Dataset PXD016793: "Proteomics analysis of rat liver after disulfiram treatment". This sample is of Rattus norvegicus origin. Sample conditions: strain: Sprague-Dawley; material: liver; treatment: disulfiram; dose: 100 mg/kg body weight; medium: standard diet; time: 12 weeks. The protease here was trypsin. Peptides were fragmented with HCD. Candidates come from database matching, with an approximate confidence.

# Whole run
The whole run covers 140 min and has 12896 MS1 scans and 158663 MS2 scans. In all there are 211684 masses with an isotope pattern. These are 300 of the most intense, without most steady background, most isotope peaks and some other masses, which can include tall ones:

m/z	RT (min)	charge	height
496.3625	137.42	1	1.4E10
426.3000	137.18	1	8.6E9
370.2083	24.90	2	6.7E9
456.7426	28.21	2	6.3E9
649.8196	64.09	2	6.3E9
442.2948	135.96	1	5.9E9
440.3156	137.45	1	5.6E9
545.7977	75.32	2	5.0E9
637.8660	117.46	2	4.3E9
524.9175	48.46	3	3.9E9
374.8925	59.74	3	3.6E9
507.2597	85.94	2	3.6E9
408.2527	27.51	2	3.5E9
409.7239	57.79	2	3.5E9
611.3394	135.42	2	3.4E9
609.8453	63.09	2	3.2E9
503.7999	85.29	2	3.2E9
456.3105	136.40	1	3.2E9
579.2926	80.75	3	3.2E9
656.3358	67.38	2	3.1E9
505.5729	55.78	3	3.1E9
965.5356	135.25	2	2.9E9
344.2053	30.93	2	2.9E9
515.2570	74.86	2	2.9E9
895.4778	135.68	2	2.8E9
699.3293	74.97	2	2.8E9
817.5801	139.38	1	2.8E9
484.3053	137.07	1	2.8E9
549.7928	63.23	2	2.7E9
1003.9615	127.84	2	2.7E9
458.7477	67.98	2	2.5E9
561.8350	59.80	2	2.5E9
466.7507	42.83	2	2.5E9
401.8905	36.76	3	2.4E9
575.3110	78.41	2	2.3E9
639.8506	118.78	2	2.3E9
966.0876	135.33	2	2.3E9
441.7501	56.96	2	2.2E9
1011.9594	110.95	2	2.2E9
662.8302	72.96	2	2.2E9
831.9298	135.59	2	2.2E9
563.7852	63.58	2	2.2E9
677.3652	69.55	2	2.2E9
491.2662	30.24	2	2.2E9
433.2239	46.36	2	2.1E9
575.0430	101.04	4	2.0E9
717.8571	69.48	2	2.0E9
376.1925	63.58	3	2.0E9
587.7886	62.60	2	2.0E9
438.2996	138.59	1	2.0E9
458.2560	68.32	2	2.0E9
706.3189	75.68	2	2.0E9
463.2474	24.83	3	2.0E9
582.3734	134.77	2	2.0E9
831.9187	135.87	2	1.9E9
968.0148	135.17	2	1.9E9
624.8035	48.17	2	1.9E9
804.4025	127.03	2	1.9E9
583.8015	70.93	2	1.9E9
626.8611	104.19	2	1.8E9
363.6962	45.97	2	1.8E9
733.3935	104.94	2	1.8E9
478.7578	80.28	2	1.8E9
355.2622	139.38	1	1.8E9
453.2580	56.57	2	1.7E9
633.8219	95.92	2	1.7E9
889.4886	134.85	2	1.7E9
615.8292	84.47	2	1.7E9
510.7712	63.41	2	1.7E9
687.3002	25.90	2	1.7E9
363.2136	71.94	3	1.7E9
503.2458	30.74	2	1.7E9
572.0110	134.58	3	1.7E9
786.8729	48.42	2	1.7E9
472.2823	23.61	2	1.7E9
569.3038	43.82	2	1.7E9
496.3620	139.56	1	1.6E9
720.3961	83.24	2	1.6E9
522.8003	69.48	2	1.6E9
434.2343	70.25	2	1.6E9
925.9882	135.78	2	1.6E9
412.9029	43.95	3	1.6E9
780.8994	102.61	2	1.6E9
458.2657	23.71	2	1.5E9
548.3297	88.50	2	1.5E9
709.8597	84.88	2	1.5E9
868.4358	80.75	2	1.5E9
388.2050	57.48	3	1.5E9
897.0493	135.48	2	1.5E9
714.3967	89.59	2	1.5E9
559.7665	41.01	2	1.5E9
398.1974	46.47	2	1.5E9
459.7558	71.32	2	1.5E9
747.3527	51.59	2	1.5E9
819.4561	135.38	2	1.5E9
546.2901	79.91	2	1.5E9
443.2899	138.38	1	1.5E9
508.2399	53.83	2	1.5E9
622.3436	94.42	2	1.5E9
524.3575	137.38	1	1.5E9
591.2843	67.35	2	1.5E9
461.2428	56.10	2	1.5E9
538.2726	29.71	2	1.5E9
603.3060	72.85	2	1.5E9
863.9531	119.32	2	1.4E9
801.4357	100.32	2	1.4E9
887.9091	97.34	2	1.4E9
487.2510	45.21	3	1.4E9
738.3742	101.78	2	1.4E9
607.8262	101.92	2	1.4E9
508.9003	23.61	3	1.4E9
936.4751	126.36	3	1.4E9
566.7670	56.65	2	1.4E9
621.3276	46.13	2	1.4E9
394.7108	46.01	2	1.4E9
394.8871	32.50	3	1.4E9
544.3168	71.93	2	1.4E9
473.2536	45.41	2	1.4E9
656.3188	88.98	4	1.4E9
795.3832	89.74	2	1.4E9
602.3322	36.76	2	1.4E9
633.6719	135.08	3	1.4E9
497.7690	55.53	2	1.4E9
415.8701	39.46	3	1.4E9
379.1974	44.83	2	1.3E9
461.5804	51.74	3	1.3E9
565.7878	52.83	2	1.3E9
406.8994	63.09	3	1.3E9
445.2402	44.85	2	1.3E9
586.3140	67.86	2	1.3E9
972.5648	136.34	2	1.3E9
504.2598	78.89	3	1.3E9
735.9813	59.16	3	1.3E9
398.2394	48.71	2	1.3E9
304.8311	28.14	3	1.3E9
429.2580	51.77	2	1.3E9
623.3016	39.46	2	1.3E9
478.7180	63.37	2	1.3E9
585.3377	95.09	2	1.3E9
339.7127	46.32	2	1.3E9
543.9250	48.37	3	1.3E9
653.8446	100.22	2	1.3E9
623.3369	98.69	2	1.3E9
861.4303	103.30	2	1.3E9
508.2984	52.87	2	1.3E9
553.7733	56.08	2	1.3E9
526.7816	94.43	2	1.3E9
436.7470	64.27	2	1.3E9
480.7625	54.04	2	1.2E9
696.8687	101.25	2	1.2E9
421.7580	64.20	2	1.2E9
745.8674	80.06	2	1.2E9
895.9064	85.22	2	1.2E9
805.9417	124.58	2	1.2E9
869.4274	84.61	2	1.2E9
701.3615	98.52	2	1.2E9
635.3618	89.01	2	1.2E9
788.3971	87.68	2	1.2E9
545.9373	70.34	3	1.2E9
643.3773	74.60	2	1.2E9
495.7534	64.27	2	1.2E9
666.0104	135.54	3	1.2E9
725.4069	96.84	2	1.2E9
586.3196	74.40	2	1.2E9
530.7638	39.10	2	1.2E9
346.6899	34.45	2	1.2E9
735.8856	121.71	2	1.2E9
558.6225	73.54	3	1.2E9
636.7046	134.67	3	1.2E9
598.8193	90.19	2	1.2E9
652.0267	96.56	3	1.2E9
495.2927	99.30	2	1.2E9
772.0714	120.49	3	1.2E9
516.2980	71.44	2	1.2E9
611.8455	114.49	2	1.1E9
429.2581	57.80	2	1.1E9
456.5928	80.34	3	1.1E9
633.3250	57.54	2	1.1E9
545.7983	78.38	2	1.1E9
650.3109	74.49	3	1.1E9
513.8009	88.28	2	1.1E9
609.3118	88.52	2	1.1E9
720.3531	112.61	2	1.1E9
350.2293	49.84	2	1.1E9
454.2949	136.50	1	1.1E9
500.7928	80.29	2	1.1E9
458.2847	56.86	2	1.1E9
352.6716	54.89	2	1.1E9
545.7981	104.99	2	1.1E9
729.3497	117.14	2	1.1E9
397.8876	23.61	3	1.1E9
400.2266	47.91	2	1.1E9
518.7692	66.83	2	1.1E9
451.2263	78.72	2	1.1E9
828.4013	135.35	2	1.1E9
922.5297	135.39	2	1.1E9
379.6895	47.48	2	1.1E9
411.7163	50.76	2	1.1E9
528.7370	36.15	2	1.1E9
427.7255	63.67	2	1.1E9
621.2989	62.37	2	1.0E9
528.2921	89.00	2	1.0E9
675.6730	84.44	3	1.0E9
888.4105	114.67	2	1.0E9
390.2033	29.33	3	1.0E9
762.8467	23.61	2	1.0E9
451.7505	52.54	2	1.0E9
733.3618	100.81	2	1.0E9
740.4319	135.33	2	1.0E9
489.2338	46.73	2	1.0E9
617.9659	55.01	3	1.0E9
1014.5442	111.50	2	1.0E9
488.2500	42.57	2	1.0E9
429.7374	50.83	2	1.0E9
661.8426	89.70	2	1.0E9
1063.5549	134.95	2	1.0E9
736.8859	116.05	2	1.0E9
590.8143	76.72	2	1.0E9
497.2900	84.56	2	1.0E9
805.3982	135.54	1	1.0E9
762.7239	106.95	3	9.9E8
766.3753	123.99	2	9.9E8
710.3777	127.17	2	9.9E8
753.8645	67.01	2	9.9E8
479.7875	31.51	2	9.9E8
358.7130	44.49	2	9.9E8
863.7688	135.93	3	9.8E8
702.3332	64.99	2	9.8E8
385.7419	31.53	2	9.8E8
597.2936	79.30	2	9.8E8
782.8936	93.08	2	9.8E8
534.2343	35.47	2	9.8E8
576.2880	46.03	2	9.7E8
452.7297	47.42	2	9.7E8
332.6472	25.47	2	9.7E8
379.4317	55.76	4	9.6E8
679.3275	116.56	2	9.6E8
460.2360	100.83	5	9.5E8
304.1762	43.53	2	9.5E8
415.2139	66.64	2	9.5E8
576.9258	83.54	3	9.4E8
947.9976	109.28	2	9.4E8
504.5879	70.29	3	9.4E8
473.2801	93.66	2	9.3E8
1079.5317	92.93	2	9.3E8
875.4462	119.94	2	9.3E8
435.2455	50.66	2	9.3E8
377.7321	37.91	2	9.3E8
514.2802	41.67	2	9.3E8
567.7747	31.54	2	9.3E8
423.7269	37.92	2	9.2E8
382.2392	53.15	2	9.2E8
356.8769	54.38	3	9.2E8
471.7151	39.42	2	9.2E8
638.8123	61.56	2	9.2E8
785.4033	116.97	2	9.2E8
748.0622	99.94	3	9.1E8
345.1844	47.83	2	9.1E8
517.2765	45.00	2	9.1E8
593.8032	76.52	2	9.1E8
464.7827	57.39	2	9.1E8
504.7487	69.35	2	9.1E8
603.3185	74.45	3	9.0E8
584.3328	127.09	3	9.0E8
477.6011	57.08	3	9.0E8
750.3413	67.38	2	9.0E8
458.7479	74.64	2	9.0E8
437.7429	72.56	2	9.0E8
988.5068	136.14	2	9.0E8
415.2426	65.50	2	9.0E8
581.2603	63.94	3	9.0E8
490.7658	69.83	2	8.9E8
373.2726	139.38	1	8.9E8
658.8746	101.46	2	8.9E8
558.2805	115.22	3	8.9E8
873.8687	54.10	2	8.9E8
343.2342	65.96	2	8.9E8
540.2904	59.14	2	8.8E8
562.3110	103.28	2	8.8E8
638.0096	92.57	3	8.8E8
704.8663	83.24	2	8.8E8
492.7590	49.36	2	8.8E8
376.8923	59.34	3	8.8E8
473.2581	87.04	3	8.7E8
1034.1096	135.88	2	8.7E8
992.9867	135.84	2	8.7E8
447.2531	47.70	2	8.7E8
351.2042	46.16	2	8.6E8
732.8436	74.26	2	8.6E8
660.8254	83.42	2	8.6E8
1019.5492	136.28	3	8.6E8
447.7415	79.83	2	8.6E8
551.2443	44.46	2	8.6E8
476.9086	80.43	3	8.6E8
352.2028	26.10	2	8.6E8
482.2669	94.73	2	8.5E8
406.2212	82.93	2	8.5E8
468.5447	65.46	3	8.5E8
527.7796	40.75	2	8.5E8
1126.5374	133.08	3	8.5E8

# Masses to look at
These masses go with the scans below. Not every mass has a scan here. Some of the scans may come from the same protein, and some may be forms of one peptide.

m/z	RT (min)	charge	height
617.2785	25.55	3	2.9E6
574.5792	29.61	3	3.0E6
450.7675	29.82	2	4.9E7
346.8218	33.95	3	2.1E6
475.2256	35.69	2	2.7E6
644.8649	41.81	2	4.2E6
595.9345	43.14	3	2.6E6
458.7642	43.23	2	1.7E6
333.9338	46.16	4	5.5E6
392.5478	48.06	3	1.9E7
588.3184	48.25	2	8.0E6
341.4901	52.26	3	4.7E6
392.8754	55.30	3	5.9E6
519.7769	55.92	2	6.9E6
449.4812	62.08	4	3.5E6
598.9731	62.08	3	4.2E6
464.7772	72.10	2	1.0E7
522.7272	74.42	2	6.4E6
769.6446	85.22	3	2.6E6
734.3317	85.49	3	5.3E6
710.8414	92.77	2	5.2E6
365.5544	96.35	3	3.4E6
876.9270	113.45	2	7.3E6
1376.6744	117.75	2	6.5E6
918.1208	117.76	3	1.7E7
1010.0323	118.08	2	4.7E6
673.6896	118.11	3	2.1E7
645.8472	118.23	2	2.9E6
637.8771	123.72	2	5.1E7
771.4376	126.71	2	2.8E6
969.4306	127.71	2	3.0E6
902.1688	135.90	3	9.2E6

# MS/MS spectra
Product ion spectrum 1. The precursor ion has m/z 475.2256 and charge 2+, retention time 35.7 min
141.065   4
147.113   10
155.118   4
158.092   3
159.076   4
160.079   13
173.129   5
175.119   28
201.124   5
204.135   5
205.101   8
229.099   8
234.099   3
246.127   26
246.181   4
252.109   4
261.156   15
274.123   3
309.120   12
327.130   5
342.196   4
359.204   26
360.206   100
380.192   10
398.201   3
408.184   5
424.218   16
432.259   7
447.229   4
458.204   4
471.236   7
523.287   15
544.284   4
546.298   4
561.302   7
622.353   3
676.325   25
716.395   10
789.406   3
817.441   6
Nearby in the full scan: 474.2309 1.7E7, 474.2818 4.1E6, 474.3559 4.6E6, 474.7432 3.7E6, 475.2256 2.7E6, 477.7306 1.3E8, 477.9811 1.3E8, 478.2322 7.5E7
Fragment matches:
175.119 y1
432.259 y4
561.302 y5
676.325 y6
789.406 y7
274.123 b2
158.092 y1-NH3
246.127 a2
Match: C(+57.02)LDEGTVR (confidence 99%)
From: Centromere protein V (Cenpv, D4A9A3)

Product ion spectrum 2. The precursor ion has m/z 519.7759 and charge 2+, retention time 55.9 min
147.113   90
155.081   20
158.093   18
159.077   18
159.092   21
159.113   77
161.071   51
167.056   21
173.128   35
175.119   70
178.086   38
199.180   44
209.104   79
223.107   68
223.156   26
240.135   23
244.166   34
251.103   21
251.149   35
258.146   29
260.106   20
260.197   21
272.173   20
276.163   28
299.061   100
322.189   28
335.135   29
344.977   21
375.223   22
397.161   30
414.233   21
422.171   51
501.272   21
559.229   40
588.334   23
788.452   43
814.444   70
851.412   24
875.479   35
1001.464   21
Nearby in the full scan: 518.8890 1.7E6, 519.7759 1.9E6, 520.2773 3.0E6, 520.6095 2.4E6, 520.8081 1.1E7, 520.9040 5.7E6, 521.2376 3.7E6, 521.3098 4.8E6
Fragment matches:
147.113 y1
375.223 y3
588.334 y5
788.452 y7
875.479 y8
251.103 b2
258.146 y2-H2O
223.107 a2
414.233 internal-SINV
Match: YSSINVVEK (confidence 99%)
From: B-cell receptor-associated protein (Bcap29, Q5XIU4)

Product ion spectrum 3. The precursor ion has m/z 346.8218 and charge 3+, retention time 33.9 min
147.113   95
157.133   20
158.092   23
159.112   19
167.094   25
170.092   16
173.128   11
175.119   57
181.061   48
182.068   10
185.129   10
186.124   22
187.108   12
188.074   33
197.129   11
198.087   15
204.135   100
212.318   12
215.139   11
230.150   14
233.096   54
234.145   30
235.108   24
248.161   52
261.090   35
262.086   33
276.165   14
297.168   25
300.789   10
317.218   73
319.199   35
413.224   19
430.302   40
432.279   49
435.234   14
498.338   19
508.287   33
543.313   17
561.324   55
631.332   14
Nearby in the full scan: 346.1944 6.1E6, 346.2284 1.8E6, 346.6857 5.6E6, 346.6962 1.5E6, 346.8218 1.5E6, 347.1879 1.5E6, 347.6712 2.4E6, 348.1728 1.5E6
Fragment matches:
175.119 y1
276.165 y2
413.224 y3
631.332 y5
261.090 b2
158.092 y1-NH3
233.096 a2
Match: MEM(+15.99)AFHTR (confidence 95%)
From: Neurolysin, mitochondrial (Nln, P42676)

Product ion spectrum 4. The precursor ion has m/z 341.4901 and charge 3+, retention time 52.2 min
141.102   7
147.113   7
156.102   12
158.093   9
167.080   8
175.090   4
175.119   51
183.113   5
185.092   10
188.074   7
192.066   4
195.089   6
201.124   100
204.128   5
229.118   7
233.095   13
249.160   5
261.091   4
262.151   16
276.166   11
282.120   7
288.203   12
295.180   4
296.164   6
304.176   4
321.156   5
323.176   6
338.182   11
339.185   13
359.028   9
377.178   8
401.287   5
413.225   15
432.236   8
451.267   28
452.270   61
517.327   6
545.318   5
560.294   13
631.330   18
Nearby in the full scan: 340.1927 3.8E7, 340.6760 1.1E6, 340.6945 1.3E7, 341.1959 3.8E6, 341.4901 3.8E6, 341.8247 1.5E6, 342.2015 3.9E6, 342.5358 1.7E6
Against scan 3, this peptide measures about 16.00 Da lighter. Recurring here: that scan's b2, y1, y2, y3 and y5.
Fragment matches:
175.119 y1
276.166 y2
413.225 y3
560.294 y4
631.330 y5
261.091 b2
158.093 y1-NH3
233.095 a2
Match: MEMAFHTR (confidence 99%)
From: Neurolysin, mitochondrial (Nln, P42676)

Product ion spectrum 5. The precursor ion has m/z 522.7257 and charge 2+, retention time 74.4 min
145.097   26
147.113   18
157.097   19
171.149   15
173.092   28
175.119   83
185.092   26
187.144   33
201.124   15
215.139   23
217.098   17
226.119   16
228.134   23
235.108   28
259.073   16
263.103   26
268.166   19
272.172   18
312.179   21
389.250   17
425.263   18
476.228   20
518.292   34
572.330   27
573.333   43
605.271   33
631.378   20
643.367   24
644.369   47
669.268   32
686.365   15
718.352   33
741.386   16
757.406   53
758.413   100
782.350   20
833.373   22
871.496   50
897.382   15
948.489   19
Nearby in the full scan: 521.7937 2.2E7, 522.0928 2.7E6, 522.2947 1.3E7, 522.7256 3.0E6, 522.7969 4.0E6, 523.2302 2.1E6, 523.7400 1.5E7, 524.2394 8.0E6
Fragment matches:
175.119 y1
669.268 y5
782.350 y6
897.382 y7
263.103 b2
476.228 y4-CH4SO
605.271 y5-CH4SO
718.352 y6-CH4SO
235.108 a2
Match: FDIEM(+15.99)SMR (confidence 70%); or FDIEMSM(+15.99)R (confidence 20%)
The fragments leave the site open.
From: Neurolysin, mitochondrial (Nln, P42676)
Probable co-eluting peptide: ATLNAFLHR, 2+, precursor 521.79. Ions: b2 173.092, y2 312.179, y3 425.263, y4 572.330, y5 643.367, y6 757.406

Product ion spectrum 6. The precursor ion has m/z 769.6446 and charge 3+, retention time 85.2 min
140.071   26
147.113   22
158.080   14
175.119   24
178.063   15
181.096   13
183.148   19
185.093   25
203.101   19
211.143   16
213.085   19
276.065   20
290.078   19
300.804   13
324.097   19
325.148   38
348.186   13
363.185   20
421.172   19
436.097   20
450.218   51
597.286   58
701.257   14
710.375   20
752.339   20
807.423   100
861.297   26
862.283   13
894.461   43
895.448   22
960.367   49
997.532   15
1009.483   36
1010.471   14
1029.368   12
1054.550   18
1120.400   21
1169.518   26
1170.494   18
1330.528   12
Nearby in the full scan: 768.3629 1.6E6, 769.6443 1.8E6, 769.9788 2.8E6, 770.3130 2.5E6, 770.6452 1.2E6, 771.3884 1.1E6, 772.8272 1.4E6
Fragment matches:
147.113 y1
363.185 y3
450.218 y4
597.286 y5
710.375 y6
807.423 y7
894.461 y8
1009.483 y9
1169.518 y10
213.085 b2-H2O
861.297 b7-H2O
960.367 b8-H2O
1120.400 b9-H2O
203.101 a2
183.148 internal-PL-CO
185.093 internal-SP
211.143 internal-PL
276.065 internal-C(+57.02)D
436.097 internal-C(+57.02)C(+57.02)D
Match: ETGMYHC(+57.02)VC(+57.02)C(+57.02)DSPLFSSEK (confidence 99%)
From: Methionine-R-sulfoxide reductase B2, mitochondrial (Msrb2, Q4FZX5)

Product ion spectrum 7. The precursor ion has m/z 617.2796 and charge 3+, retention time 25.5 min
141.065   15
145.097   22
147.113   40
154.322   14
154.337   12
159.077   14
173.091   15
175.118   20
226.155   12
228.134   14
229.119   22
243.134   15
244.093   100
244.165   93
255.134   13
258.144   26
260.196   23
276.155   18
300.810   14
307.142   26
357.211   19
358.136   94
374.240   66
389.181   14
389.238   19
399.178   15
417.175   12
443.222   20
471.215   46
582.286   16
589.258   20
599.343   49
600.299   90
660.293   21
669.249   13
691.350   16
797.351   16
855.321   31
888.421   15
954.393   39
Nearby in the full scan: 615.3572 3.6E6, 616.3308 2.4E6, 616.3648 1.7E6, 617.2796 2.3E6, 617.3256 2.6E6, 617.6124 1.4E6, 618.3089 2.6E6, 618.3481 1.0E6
Fragment matches:
147.113 y1
307.142 y2
954.393 y8
660.293 b7
797.351 b8
399.178 b8^2
Match: KGSGSNEHVVTC(+57.02)DTAC(+57.02)K (confidence 90%)
From: Transmembrane protein 214 (Tmem214, A1L1L2)

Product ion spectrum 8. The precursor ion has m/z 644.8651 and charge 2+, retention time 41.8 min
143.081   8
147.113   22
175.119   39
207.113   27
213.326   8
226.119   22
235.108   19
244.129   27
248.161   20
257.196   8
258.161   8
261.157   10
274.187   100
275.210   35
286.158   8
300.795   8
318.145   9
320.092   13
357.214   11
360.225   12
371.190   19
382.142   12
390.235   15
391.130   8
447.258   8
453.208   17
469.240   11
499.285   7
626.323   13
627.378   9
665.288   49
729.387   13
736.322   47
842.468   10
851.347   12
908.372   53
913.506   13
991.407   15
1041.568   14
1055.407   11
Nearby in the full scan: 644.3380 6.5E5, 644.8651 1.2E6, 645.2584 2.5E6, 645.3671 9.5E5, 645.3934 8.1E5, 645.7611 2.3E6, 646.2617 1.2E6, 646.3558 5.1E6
Fragment matches:
147.113 y1
248.161 y2
447.258 y4
729.387 b6
842.468 b7
913.506 b8
1041.568 b9
Match: TRTEQLIAQTK (confidence 90%)
From: Neurolysin, mitochondrial (Nln, P42676)

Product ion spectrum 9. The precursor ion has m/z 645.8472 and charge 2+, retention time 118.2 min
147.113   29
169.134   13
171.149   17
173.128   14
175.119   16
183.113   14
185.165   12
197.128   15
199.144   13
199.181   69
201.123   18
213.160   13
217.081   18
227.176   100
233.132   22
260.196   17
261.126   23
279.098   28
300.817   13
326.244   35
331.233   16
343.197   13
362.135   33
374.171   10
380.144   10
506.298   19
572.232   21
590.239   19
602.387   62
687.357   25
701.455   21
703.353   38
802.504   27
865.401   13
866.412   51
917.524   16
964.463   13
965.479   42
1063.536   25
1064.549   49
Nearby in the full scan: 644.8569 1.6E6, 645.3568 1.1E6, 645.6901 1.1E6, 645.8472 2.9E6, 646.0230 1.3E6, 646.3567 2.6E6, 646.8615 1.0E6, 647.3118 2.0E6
Fragment matches:
147.113 y1
260.196 y2
331.233 y3
602.387 y6
701.455 y7
802.504 y8
917.524 y9
374.171 b3
572.232 b5-H2O
183.113 a2
343.197 internal-GTIA
362.135 internal-YDT-H2O
380.144 internal-YDT
Match: (-17.03)-QVYDTVGTIALK (confidence 90%)
From: Neurolysin, mitochondrial (Nln, P42676)

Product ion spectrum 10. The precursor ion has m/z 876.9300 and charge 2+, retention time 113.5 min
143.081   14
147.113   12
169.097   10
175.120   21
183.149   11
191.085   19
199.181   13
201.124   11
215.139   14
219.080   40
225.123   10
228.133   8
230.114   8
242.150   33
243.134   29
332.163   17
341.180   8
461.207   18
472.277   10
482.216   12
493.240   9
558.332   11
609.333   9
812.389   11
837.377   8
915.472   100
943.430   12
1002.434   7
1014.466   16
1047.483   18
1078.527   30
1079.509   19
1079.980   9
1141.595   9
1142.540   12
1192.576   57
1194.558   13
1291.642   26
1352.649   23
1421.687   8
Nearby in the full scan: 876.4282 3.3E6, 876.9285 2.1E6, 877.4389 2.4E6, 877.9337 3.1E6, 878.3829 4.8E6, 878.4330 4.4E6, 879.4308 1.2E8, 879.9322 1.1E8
Fragment matches:
175.120 y1
812.389 y8
943.430 y9
1014.466 y10
243.134 b2
1421.687 y14-H2O
225.123 b2-H2O
215.139 a2
Match: ELASPLQAMSSYTAAGR (confidence 90%)
From: Neurolysin, mitochondrial (Nln, P42676)
Probable co-eluting peptide: SMLEVNYPMENGIVR, 2+, precursor 876.43. Ions: b2 219.080, b3 332.163, b4 461.207, y5 558.332, b7 837.377, y8 915.472, y10 1192.576, y11 1291.642

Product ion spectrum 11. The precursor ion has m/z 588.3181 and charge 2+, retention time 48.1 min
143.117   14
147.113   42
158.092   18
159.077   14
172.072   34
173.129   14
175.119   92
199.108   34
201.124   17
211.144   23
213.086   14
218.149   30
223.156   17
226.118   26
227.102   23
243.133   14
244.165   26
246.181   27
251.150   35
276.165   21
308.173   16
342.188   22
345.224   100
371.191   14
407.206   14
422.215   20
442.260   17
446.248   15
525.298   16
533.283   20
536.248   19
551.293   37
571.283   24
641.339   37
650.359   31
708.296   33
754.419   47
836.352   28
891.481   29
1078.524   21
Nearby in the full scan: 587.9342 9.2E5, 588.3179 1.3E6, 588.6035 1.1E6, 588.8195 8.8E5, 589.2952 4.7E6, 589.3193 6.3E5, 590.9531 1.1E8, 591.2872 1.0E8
Fragment matches:
175.119 y1
641.339 y5
754.419 y6
891.481 y7
446.248 y7^2
172.072 b2
422.215 b4
158.092 y1-NH3
308.173 internal-GLH
Match: NGLHLSEHIR (confidence 99%)
From: Neurolysin, mitochondrial (Nln, P42676)

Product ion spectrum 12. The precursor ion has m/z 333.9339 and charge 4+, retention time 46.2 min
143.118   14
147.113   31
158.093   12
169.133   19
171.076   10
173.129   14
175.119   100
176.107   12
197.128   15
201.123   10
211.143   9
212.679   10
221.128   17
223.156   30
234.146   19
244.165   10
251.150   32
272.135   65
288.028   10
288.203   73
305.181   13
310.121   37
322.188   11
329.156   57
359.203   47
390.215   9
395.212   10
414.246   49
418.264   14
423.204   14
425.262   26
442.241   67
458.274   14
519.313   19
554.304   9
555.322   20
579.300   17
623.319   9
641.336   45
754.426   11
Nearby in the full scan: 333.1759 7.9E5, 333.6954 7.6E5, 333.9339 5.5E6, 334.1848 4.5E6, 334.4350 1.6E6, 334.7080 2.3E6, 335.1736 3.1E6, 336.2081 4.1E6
Against scan 11, this peptide measures about 157.08 Da heavier. The peaks in common include scan 11's y1, y5 and y6. Moved by the same mass: scan 11's b2 to 329.156 (b3 here), b4 to 579.300 (b5 here).
Fragment matches:
175.119 y1
288.203 y2
425.262 y3
554.304 y4
641.336 y5
754.426 y6
272.135 b2
329.156 b3
442.241 b4
579.300 b5
390.215 b7^2
158.093 y1-NH3
414.246 a4
173.129 internal-LS-CO
201.123 internal-LS
223.156 internal-LH-CO
251.150 internal-LH
Match: RN(+0.98)GLHLSEHIR (confidence 90%)
From: Neurolysin, mitochondrial (Nln, P42676)

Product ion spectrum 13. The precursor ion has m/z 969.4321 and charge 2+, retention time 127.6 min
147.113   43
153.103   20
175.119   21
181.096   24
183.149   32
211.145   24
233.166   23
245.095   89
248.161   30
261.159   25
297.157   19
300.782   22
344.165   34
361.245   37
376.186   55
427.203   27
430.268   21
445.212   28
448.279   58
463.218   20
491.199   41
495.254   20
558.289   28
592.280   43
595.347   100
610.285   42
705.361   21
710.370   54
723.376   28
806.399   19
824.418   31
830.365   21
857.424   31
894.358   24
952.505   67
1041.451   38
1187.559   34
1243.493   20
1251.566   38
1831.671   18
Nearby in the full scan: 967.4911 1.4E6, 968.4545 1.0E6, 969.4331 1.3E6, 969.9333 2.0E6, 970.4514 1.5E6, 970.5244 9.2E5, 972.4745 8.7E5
Fragment matches: -
Match: unassigned

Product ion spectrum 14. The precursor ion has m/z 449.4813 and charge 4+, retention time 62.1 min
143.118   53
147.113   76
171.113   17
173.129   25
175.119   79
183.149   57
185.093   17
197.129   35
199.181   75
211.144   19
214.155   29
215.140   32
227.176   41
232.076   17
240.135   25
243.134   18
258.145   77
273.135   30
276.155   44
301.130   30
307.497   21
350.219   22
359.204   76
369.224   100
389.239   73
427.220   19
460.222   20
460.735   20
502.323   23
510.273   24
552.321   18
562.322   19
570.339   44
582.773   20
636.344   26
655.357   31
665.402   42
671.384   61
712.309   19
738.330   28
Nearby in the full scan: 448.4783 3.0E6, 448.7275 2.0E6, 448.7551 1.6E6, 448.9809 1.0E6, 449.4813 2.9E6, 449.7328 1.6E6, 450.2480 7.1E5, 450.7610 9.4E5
Fragment matches:
147.113 y1
276.155 y2
389.239 y3
502.323 y4
301.130 b2
738.330 b6
582.773 b10^2
258.145 y2-H2O
273.135 a2
427.220 internal-PITD
Match: HYKDGHPITDELLEK (confidence 99%)
From: Neurolysin, mitochondrial (Nln, P42676)

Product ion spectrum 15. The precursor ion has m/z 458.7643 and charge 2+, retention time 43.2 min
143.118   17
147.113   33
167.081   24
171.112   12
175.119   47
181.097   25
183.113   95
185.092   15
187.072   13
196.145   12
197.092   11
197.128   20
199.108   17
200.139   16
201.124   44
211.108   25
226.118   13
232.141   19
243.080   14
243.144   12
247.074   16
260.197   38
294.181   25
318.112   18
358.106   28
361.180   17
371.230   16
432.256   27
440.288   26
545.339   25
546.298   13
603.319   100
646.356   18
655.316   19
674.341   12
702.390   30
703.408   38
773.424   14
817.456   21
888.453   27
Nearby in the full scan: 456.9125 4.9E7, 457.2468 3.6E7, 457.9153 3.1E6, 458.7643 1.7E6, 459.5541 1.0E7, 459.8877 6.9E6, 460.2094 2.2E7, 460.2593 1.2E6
Fragment matches:
175.119 y1
432.256 y4
545.339 y5
703.408 y7
817.456 y8
197.092 b2-NH3
243.144 a3
Match: VNGTLAVSR (confidence 99%)
From: Protein phosphatase 1F (Ppm1f, Q9WVR7)

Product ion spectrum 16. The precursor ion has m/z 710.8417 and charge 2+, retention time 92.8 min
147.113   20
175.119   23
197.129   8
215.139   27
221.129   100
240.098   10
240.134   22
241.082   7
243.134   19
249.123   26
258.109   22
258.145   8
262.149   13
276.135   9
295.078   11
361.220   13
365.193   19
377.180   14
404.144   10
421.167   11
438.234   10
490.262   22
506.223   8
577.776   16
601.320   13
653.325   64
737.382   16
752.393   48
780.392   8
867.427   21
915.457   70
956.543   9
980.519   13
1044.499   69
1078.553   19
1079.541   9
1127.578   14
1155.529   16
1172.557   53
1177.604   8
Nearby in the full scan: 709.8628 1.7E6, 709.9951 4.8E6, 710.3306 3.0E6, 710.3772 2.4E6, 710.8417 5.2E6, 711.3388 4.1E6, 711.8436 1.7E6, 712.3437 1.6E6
Fragment matches:
175.119 y1
262.149 y2
361.220 y3
490.262 y4
653.325 y5
752.393 y6
915.457 y7
1044.499 y8
1172.557 y9
249.123 b2
377.180 b3
506.223 b4
1155.529 y9-NH3
577.776 y9-H2O^2
221.129 a2
240.098 internal-QE-H2O
258.109 internal-QE
276.135 internal-FQ
Match: TFQEYVYEVSR (confidence 99%)
From: V-set and immunoglobulin domain containing 4 (Vsig4, F7FEU1)

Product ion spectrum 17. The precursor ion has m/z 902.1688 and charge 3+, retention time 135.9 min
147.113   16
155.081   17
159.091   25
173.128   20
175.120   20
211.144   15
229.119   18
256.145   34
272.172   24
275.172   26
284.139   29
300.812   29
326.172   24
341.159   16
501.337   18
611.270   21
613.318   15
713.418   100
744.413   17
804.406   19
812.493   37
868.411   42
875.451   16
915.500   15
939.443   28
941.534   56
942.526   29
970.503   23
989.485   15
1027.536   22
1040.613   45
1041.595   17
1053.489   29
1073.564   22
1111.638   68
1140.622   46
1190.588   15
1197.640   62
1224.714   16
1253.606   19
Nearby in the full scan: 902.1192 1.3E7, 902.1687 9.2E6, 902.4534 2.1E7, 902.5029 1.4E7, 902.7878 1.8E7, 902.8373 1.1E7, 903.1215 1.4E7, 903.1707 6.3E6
Fragment matches:
147.113 y1
275.172 y2
501.337 y4
713.418 y6
812.493 y7
941.534 y8
1040.613 y9
1111.638 y10
1224.714 y11
970.503 b9
1027.536 b10
1140.622 b11
1197.640 b12
942.526 a9
155.081 internal-GP
229.119 internal-VE
256.145 internal-PW-CO
284.139 internal-PW
326.172 internal-EVP
341.159 internal-GPW
159.091 imm(W)
Match: FGLAHLM(+15.99)ALGLGPWLAVEVPDLIQK (confidence 99%)
From: Ubiquitin-fold modifier-conjugating enzyme 1 (Ufc1, Q6BBI8)

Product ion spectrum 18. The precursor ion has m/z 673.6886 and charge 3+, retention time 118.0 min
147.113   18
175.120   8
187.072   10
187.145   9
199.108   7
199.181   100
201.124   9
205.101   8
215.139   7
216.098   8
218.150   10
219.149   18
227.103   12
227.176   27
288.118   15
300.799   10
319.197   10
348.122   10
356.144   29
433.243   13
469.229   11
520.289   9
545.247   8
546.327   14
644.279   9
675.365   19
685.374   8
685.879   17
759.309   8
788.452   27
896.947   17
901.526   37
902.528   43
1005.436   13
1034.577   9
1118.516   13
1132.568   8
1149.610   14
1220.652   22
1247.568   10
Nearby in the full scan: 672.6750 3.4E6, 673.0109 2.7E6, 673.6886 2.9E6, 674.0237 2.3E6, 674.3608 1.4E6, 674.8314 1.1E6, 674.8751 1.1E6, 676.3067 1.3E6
Fragment matches:
147.113 y1
218.150 y2
319.197 y3
433.243 y4
546.327 y5
675.365 y6
788.452 y7
1149.610 y10
1220.652 y11
896.947 y16^2
227.176 b2
201.124 y2-NH3
199.181 a2
187.072 internal-AD
216.098 internal-NT
Match: LLGYNTHADFVLELNTAK (confidence 99%)
From: Neurolysin, mitochondrial (Nln, P42676)

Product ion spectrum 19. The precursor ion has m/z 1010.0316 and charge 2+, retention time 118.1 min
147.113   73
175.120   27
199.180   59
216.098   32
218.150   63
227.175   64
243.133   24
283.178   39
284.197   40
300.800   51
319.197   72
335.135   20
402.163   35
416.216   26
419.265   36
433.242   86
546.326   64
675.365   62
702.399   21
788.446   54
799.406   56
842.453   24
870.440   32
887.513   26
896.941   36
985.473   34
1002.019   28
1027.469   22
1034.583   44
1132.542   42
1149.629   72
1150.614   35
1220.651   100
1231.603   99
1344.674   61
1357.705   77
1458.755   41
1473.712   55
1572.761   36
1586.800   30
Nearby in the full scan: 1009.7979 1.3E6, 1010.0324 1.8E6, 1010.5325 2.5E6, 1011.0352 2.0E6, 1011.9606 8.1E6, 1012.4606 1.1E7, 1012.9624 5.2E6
The same neutral mass as scan 18, in a different charge state and at about the same time. Shared peaks include scan 18's y3, y4, y5, y6, y7, y10, y11 and y16^2.
Fragment matches:
147.113 y1
218.150 y2
319.197 y3
433.242 y4
546.326 y5
675.365 y6
788.446 y7
887.513 y8
1034.583 y9
1149.629 y10
1220.651 y11
1357.705 y12
1458.755 y13
896.941 y16^2
227.175 b2
284.197 b3
799.406 b7
870.440 b8
985.473 b9
1132.542 b10
1231.603 b11
1344.674 b12
1473.712 b13
1586.800 b14
416.216 y4-NH3
199.180 a2
842.453 a8
216.098 internal-NT
243.133 internal-LE
335.135 internal-GYN
Match: LLGYNTHADFVLELNTAK (confidence 99%)
From: Neurolysin, mitochondrial (Nln, P42676)

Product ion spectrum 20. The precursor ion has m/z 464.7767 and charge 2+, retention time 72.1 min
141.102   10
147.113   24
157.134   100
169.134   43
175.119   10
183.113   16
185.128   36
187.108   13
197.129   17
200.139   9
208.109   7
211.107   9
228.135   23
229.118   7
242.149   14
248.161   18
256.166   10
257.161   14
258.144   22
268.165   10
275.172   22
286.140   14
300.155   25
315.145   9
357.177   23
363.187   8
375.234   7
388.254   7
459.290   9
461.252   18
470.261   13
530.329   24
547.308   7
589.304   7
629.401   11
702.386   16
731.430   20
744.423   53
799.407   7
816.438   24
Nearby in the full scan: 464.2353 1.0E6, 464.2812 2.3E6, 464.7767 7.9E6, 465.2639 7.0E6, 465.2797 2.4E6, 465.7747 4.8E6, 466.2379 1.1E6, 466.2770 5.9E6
Fragment matches:
147.113 y1
275.172 y2
388.254 y3
459.290 y4
530.329 y5
629.401 y6
744.423 y7
185.128 b2
300.155 b3
470.261 b5
257.161 y2-H2O
258.144 y2-NH3
157.134 a2
229.118 internal-LD
242.149 internal-LQ
256.166 internal-AAL
286.140 internal-DVA
357.177 internal-DVAA
Match: ALDVAALQK (confidence 99%)
From: Transmembrane protein 214 (Tmem214, A1L1L2)

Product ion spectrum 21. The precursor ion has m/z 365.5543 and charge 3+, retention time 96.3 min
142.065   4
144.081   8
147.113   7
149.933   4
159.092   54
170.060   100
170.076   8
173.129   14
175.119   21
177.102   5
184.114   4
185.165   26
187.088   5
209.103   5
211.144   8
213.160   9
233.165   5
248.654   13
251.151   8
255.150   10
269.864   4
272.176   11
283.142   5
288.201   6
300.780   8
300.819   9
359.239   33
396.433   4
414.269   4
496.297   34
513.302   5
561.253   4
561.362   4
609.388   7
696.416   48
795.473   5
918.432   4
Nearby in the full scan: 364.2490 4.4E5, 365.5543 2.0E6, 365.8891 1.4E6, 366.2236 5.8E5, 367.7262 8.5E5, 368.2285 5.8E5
Fragment matches:
175.119 y1
288.201 y2
359.239 y3
496.297 y4
248.654 y4^2
609.388 y5
696.416 y6
795.473 y7
272.176 a2
185.165 internal-LV-CO
209.103 internal-HA
213.160 internal-LV
251.151 internal-IH
159.092 imm(W)
Match: WLVSIHAIR (confidence 99%)
From: Protein phosphatase 1F (Ppm1f, Q9WVR7)

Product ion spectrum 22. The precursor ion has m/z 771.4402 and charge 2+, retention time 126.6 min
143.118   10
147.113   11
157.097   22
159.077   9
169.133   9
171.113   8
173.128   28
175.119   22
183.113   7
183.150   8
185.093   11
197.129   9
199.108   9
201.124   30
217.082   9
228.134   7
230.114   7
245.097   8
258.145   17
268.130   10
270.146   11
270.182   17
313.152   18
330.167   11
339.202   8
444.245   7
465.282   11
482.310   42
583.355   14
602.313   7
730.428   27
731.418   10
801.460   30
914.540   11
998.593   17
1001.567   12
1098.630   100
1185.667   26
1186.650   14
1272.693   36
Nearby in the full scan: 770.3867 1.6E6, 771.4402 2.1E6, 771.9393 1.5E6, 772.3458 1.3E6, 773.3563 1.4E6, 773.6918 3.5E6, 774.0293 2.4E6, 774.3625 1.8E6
Fragment matches:
175.119 y1
482.310 y4
583.355 y5
730.428 y6
801.460 y7
914.540 y8
1001.567 y9
1098.630 y10
1185.667 y11
1272.693 y12
157.097 b2
270.182 b3
444.245 b5
465.282 y4-NH3
339.202 b4-H2O
171.113 internal-TP-CO
173.128 internal-LS-CO
183.113 internal-LS-H2O
185.093 internal-SP
199.108 internal-TP
201.124 internal-LS
Match: GVLSSPSLAFTPPIR (confidence 99%)
From: Nucleoporin NUP35 (Nup35, Q68FY1)

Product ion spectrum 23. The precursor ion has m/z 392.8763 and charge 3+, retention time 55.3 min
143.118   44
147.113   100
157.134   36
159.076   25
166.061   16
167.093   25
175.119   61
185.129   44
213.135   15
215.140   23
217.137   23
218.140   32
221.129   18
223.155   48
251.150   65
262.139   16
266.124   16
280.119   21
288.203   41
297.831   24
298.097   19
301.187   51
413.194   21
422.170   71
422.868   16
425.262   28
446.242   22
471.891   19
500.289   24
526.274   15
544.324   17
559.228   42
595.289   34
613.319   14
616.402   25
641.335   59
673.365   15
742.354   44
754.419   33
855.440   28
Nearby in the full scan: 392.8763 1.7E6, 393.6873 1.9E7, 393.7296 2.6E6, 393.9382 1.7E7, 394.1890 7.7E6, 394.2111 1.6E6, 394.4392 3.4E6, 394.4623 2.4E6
Compared with scan 11, this peptide measures about 0.99 Da heavier. The peaks in common include that scan's y1, y5, y6 and y7^2.
Fragment matches:
175.119 y1
288.203 y2
425.262 y3
213.135 y3^2
641.335 y5
754.419 y6
446.242 y7^2
297.831 y7^3
Match: N(+0.98)GLHLSEHIR (confidence 95%)
From: Neurolysin, mitochondrial (Nln, P42676)

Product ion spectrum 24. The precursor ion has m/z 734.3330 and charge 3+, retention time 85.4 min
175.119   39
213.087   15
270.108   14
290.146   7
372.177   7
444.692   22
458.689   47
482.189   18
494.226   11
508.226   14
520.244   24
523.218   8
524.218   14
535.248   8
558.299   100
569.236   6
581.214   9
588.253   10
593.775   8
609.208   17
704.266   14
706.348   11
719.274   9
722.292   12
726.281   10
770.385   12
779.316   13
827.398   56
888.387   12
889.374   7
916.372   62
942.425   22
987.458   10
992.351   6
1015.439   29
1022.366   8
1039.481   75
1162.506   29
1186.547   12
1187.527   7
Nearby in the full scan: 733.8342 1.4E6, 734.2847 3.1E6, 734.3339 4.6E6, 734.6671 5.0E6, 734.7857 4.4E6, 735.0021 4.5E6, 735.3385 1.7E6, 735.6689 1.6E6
Fragment matches:
175.119 y1
558.299 y5
770.385 y7
827.398 y8
942.425 y9
1039.481 y10
520.244 y10^2
1186.547 y11
593.775 y11^2
609.208 b5
722.292 b6
779.316 b7
916.372 b8
458.689 b8^2
1015.439 b9
508.226 b9^2
1162.506 b10
581.214 a5
213.087 internal-PD
270.108 internal-PDG
482.189 internal-PDGPD
Match: (-17.03)-QC(+57.02)EAHLGHVFPDGPDPTGQR (confidence 99%)
From: Methionine-R-sulfoxide reductase B2, mitochondrial (Msrb2, Q4FZX5)

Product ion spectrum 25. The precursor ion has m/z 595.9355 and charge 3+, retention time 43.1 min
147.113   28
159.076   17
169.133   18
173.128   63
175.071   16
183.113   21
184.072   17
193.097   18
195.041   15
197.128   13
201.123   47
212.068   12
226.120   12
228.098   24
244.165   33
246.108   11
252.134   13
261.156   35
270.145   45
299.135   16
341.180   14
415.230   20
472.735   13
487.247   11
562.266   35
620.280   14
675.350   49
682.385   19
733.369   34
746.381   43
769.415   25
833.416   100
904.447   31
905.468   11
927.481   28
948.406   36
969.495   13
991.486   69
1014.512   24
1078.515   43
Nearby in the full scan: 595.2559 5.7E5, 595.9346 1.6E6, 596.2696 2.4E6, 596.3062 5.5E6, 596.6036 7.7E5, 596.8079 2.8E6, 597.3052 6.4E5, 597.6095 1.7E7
Fragment matches:
147.113 y1
261.156 y2
620.280 y5
733.369 y6
969.495 y8
212.068 b2-NH3
Match: NNDNTEEHVLETENK (confidence 90%)
From: B-cell receptor-associated protein (Bcap29, Q5XIU4)

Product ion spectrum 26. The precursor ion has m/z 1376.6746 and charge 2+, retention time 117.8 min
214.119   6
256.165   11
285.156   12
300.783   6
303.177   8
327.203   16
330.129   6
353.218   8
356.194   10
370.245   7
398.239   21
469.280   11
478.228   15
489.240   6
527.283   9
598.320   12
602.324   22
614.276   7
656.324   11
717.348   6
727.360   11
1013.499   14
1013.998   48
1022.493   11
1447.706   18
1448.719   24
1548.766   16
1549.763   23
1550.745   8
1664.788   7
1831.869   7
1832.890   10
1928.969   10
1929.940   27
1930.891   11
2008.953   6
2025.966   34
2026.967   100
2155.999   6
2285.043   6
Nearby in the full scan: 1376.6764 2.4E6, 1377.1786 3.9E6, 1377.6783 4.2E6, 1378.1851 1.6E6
Fragment matches:
303.177 y2
489.240 y4
602.324 y5
717.348 y6
1022.493 y9
1447.706 y14
1548.766 y15
1831.869 y18
1928.969 y19
2025.966 y20
1013.499 y20^2
256.165 b3
327.203 b4
398.239 b5
469.280 b6
598.320 b7
727.360 b8
2008.953 y20-NH3
370.245 a5
214.119 internal-AAA
285.156 internal-AAAA
330.129 internal-AEE
478.228 internal-PPPAD
1448.719 y14 isotope
1549.763 y15 isotope
Match: ALAAAAEEPPPADTPAASVSAFDLGEQR (confidence 99%)
From: Centromere protein V (Cenpv, D4A9A3)

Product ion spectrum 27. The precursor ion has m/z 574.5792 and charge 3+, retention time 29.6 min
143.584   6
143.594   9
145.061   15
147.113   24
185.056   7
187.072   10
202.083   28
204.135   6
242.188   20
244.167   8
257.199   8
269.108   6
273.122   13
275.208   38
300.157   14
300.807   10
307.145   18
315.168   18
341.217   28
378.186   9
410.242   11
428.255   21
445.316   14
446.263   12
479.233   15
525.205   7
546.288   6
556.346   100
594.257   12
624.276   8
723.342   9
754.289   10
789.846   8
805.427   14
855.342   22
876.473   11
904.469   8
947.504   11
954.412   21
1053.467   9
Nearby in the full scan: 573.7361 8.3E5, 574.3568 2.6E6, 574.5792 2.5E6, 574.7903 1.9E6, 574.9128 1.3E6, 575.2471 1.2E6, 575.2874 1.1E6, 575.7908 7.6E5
Relative to scan 7, the neutral mass is about 128.10 Da lighter. Recurring here: scan 7's y1, y2 and y8.
Fragment matches:
147.113 y1
307.145 y2
378.186 y3
479.233 y4
594.257 y5
754.289 y6
855.342 y7
954.412 y8
1053.467 y9
145.061 b2
202.083 b3
Match: GSGSNEHVVTC(+57.02)DTAC(+57.02)K (confidence 99%)
From: Transmembrane protein 214 (Tmem214, A1L1L2)

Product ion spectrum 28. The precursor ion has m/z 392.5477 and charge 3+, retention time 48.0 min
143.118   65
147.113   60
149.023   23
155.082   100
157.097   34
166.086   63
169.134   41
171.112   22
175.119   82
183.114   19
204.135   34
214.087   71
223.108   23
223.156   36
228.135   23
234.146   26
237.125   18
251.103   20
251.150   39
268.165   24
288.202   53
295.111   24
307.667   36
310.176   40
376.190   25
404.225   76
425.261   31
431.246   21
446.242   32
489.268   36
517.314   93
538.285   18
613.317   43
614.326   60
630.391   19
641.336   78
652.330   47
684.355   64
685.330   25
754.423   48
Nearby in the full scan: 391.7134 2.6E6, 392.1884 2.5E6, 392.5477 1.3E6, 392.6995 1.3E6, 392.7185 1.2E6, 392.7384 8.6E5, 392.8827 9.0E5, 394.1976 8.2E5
The same neutral mass as scan 11, in a different charge state and at about the same time. Recurring here: scan 11's y1, y5, y6 and y7^2.
Fragment matches:
175.119 y1
288.202 y2
425.261 y3
641.336 y5
754.423 y6
446.242 y7^2
376.190 b7^2
Match: NGLHLSEHIR (confidence 99%)
From: Neurolysin, mitochondrial (Nln, P42676)

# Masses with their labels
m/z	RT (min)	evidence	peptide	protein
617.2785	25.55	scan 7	KGSGSNEHVVTC(+57.02)DTAC(+57.02)K	Tmem214
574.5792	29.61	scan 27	GSGSNEHVVTC(+57.02)DTAC(+57.02)K	Tmem214
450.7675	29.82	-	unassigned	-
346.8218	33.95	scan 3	MEM(+15.99)AFHTR	Nln
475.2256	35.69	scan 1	C(+57.02)LDEGTVR	Cenpv
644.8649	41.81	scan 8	TRTEQLIAQTK	Nln
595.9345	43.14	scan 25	NNDNTEEHVLETENK	Bcap29
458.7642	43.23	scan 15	VNGTLAVSR	Ppm1f
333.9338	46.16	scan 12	RN(+0.98)GLHLSEHIR	Nln
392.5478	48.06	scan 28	NGLHLSEHIR	Nln
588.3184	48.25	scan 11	NGLHLSEHIR	Nln
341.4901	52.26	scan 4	MEMAFHTR	Nln
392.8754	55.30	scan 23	N(+0.98)GLHLSEHIR	Nln
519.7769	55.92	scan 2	YSSINVVEK	Bcap29
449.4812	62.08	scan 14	HYKDGHPITDELLEK	Nln
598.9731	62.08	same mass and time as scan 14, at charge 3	HYKDGHPITDELLEK	Nln
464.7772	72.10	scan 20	ALDVAALQK	Tmem214
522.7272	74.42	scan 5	FDIEM(+15.99)SMR (site uncertain)	Nln
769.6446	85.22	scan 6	ETGMYHC(+57.02)VC(+57.02)C(+57.02)DSPLFSSEK	Msrb2
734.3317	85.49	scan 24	(-17.03)-QC(+57.02)EAHLGHVFPDGPDPTGQR	Msrb2
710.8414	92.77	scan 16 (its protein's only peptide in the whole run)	TFQEYVYEVSR	Vsig4 (rests on one peptide)
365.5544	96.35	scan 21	WLVSIHAIR	Ppm1f
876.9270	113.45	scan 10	ELASPLQAMSSYTAAGR	Nln
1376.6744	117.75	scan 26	ALAAAAEEPPPADTPAASVSAFDLGEQR	Cenpv
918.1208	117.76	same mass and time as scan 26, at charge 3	ALAAAAEEPPPADTPAASVSAFDLGEQR	Cenpv
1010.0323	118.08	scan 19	LLGYNTHADFVLELNTAK	Nln
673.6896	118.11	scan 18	LLGYNTHADFVLELNTAK	Nln
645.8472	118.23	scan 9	(-17.03)-QVYDTVGTIALK	Nln
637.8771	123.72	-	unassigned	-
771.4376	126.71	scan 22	GVLSSPSLAFTPPIR	Nup35
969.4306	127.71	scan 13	unassigned	-
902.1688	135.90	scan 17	FGLAHLM(+15.99)ALGLGPWLAVEVPDLIQK	Ufc1

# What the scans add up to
- Scans 1 and 26: 2 peptides of Centromere protein V (Cenpv, D4A9A3). These scans cover residues 63-90 and 215-222 of its 250 residues.
- Scans 2 and 25: 2 peptides of B-cell receptor-associated protein (Bcap29, Q5XIU4). These scans cover residues 73-81 and 164-178 of its 241 residues.
- Scans 3, 4, 5, 8, 9, 10, 11, 12, 14, 18, 19, 23 and 28: 9 peptides of Neurolysin, mitochondrial (Nln, P42676). These scans cover residues 29-45, 59-81, 132-139, 175-185, 264-271, 293-310 and 548-562 of its 704 residues.
- Scans 6 and 24: 2 peptides of Methionine-R-sulfoxide reductase B2, mitochondrial (Msrb2, Q4FZX5). These scans cover residues 76-94 and 140-159 of its 174 residues.
- Scans 7, 20 and 27: 3 peptides of Transmembrane protein 214 (Tmem214, A1L1L2). These scans cover residues 115-123 and 451-467 of its 685 residues.
- Scans 15 and 21: 2 peptides of Protein phosphatase 1F (Ppm1f, Q9WVR7). These scans cover residues 151-159 and 314-322 of its 450 residues.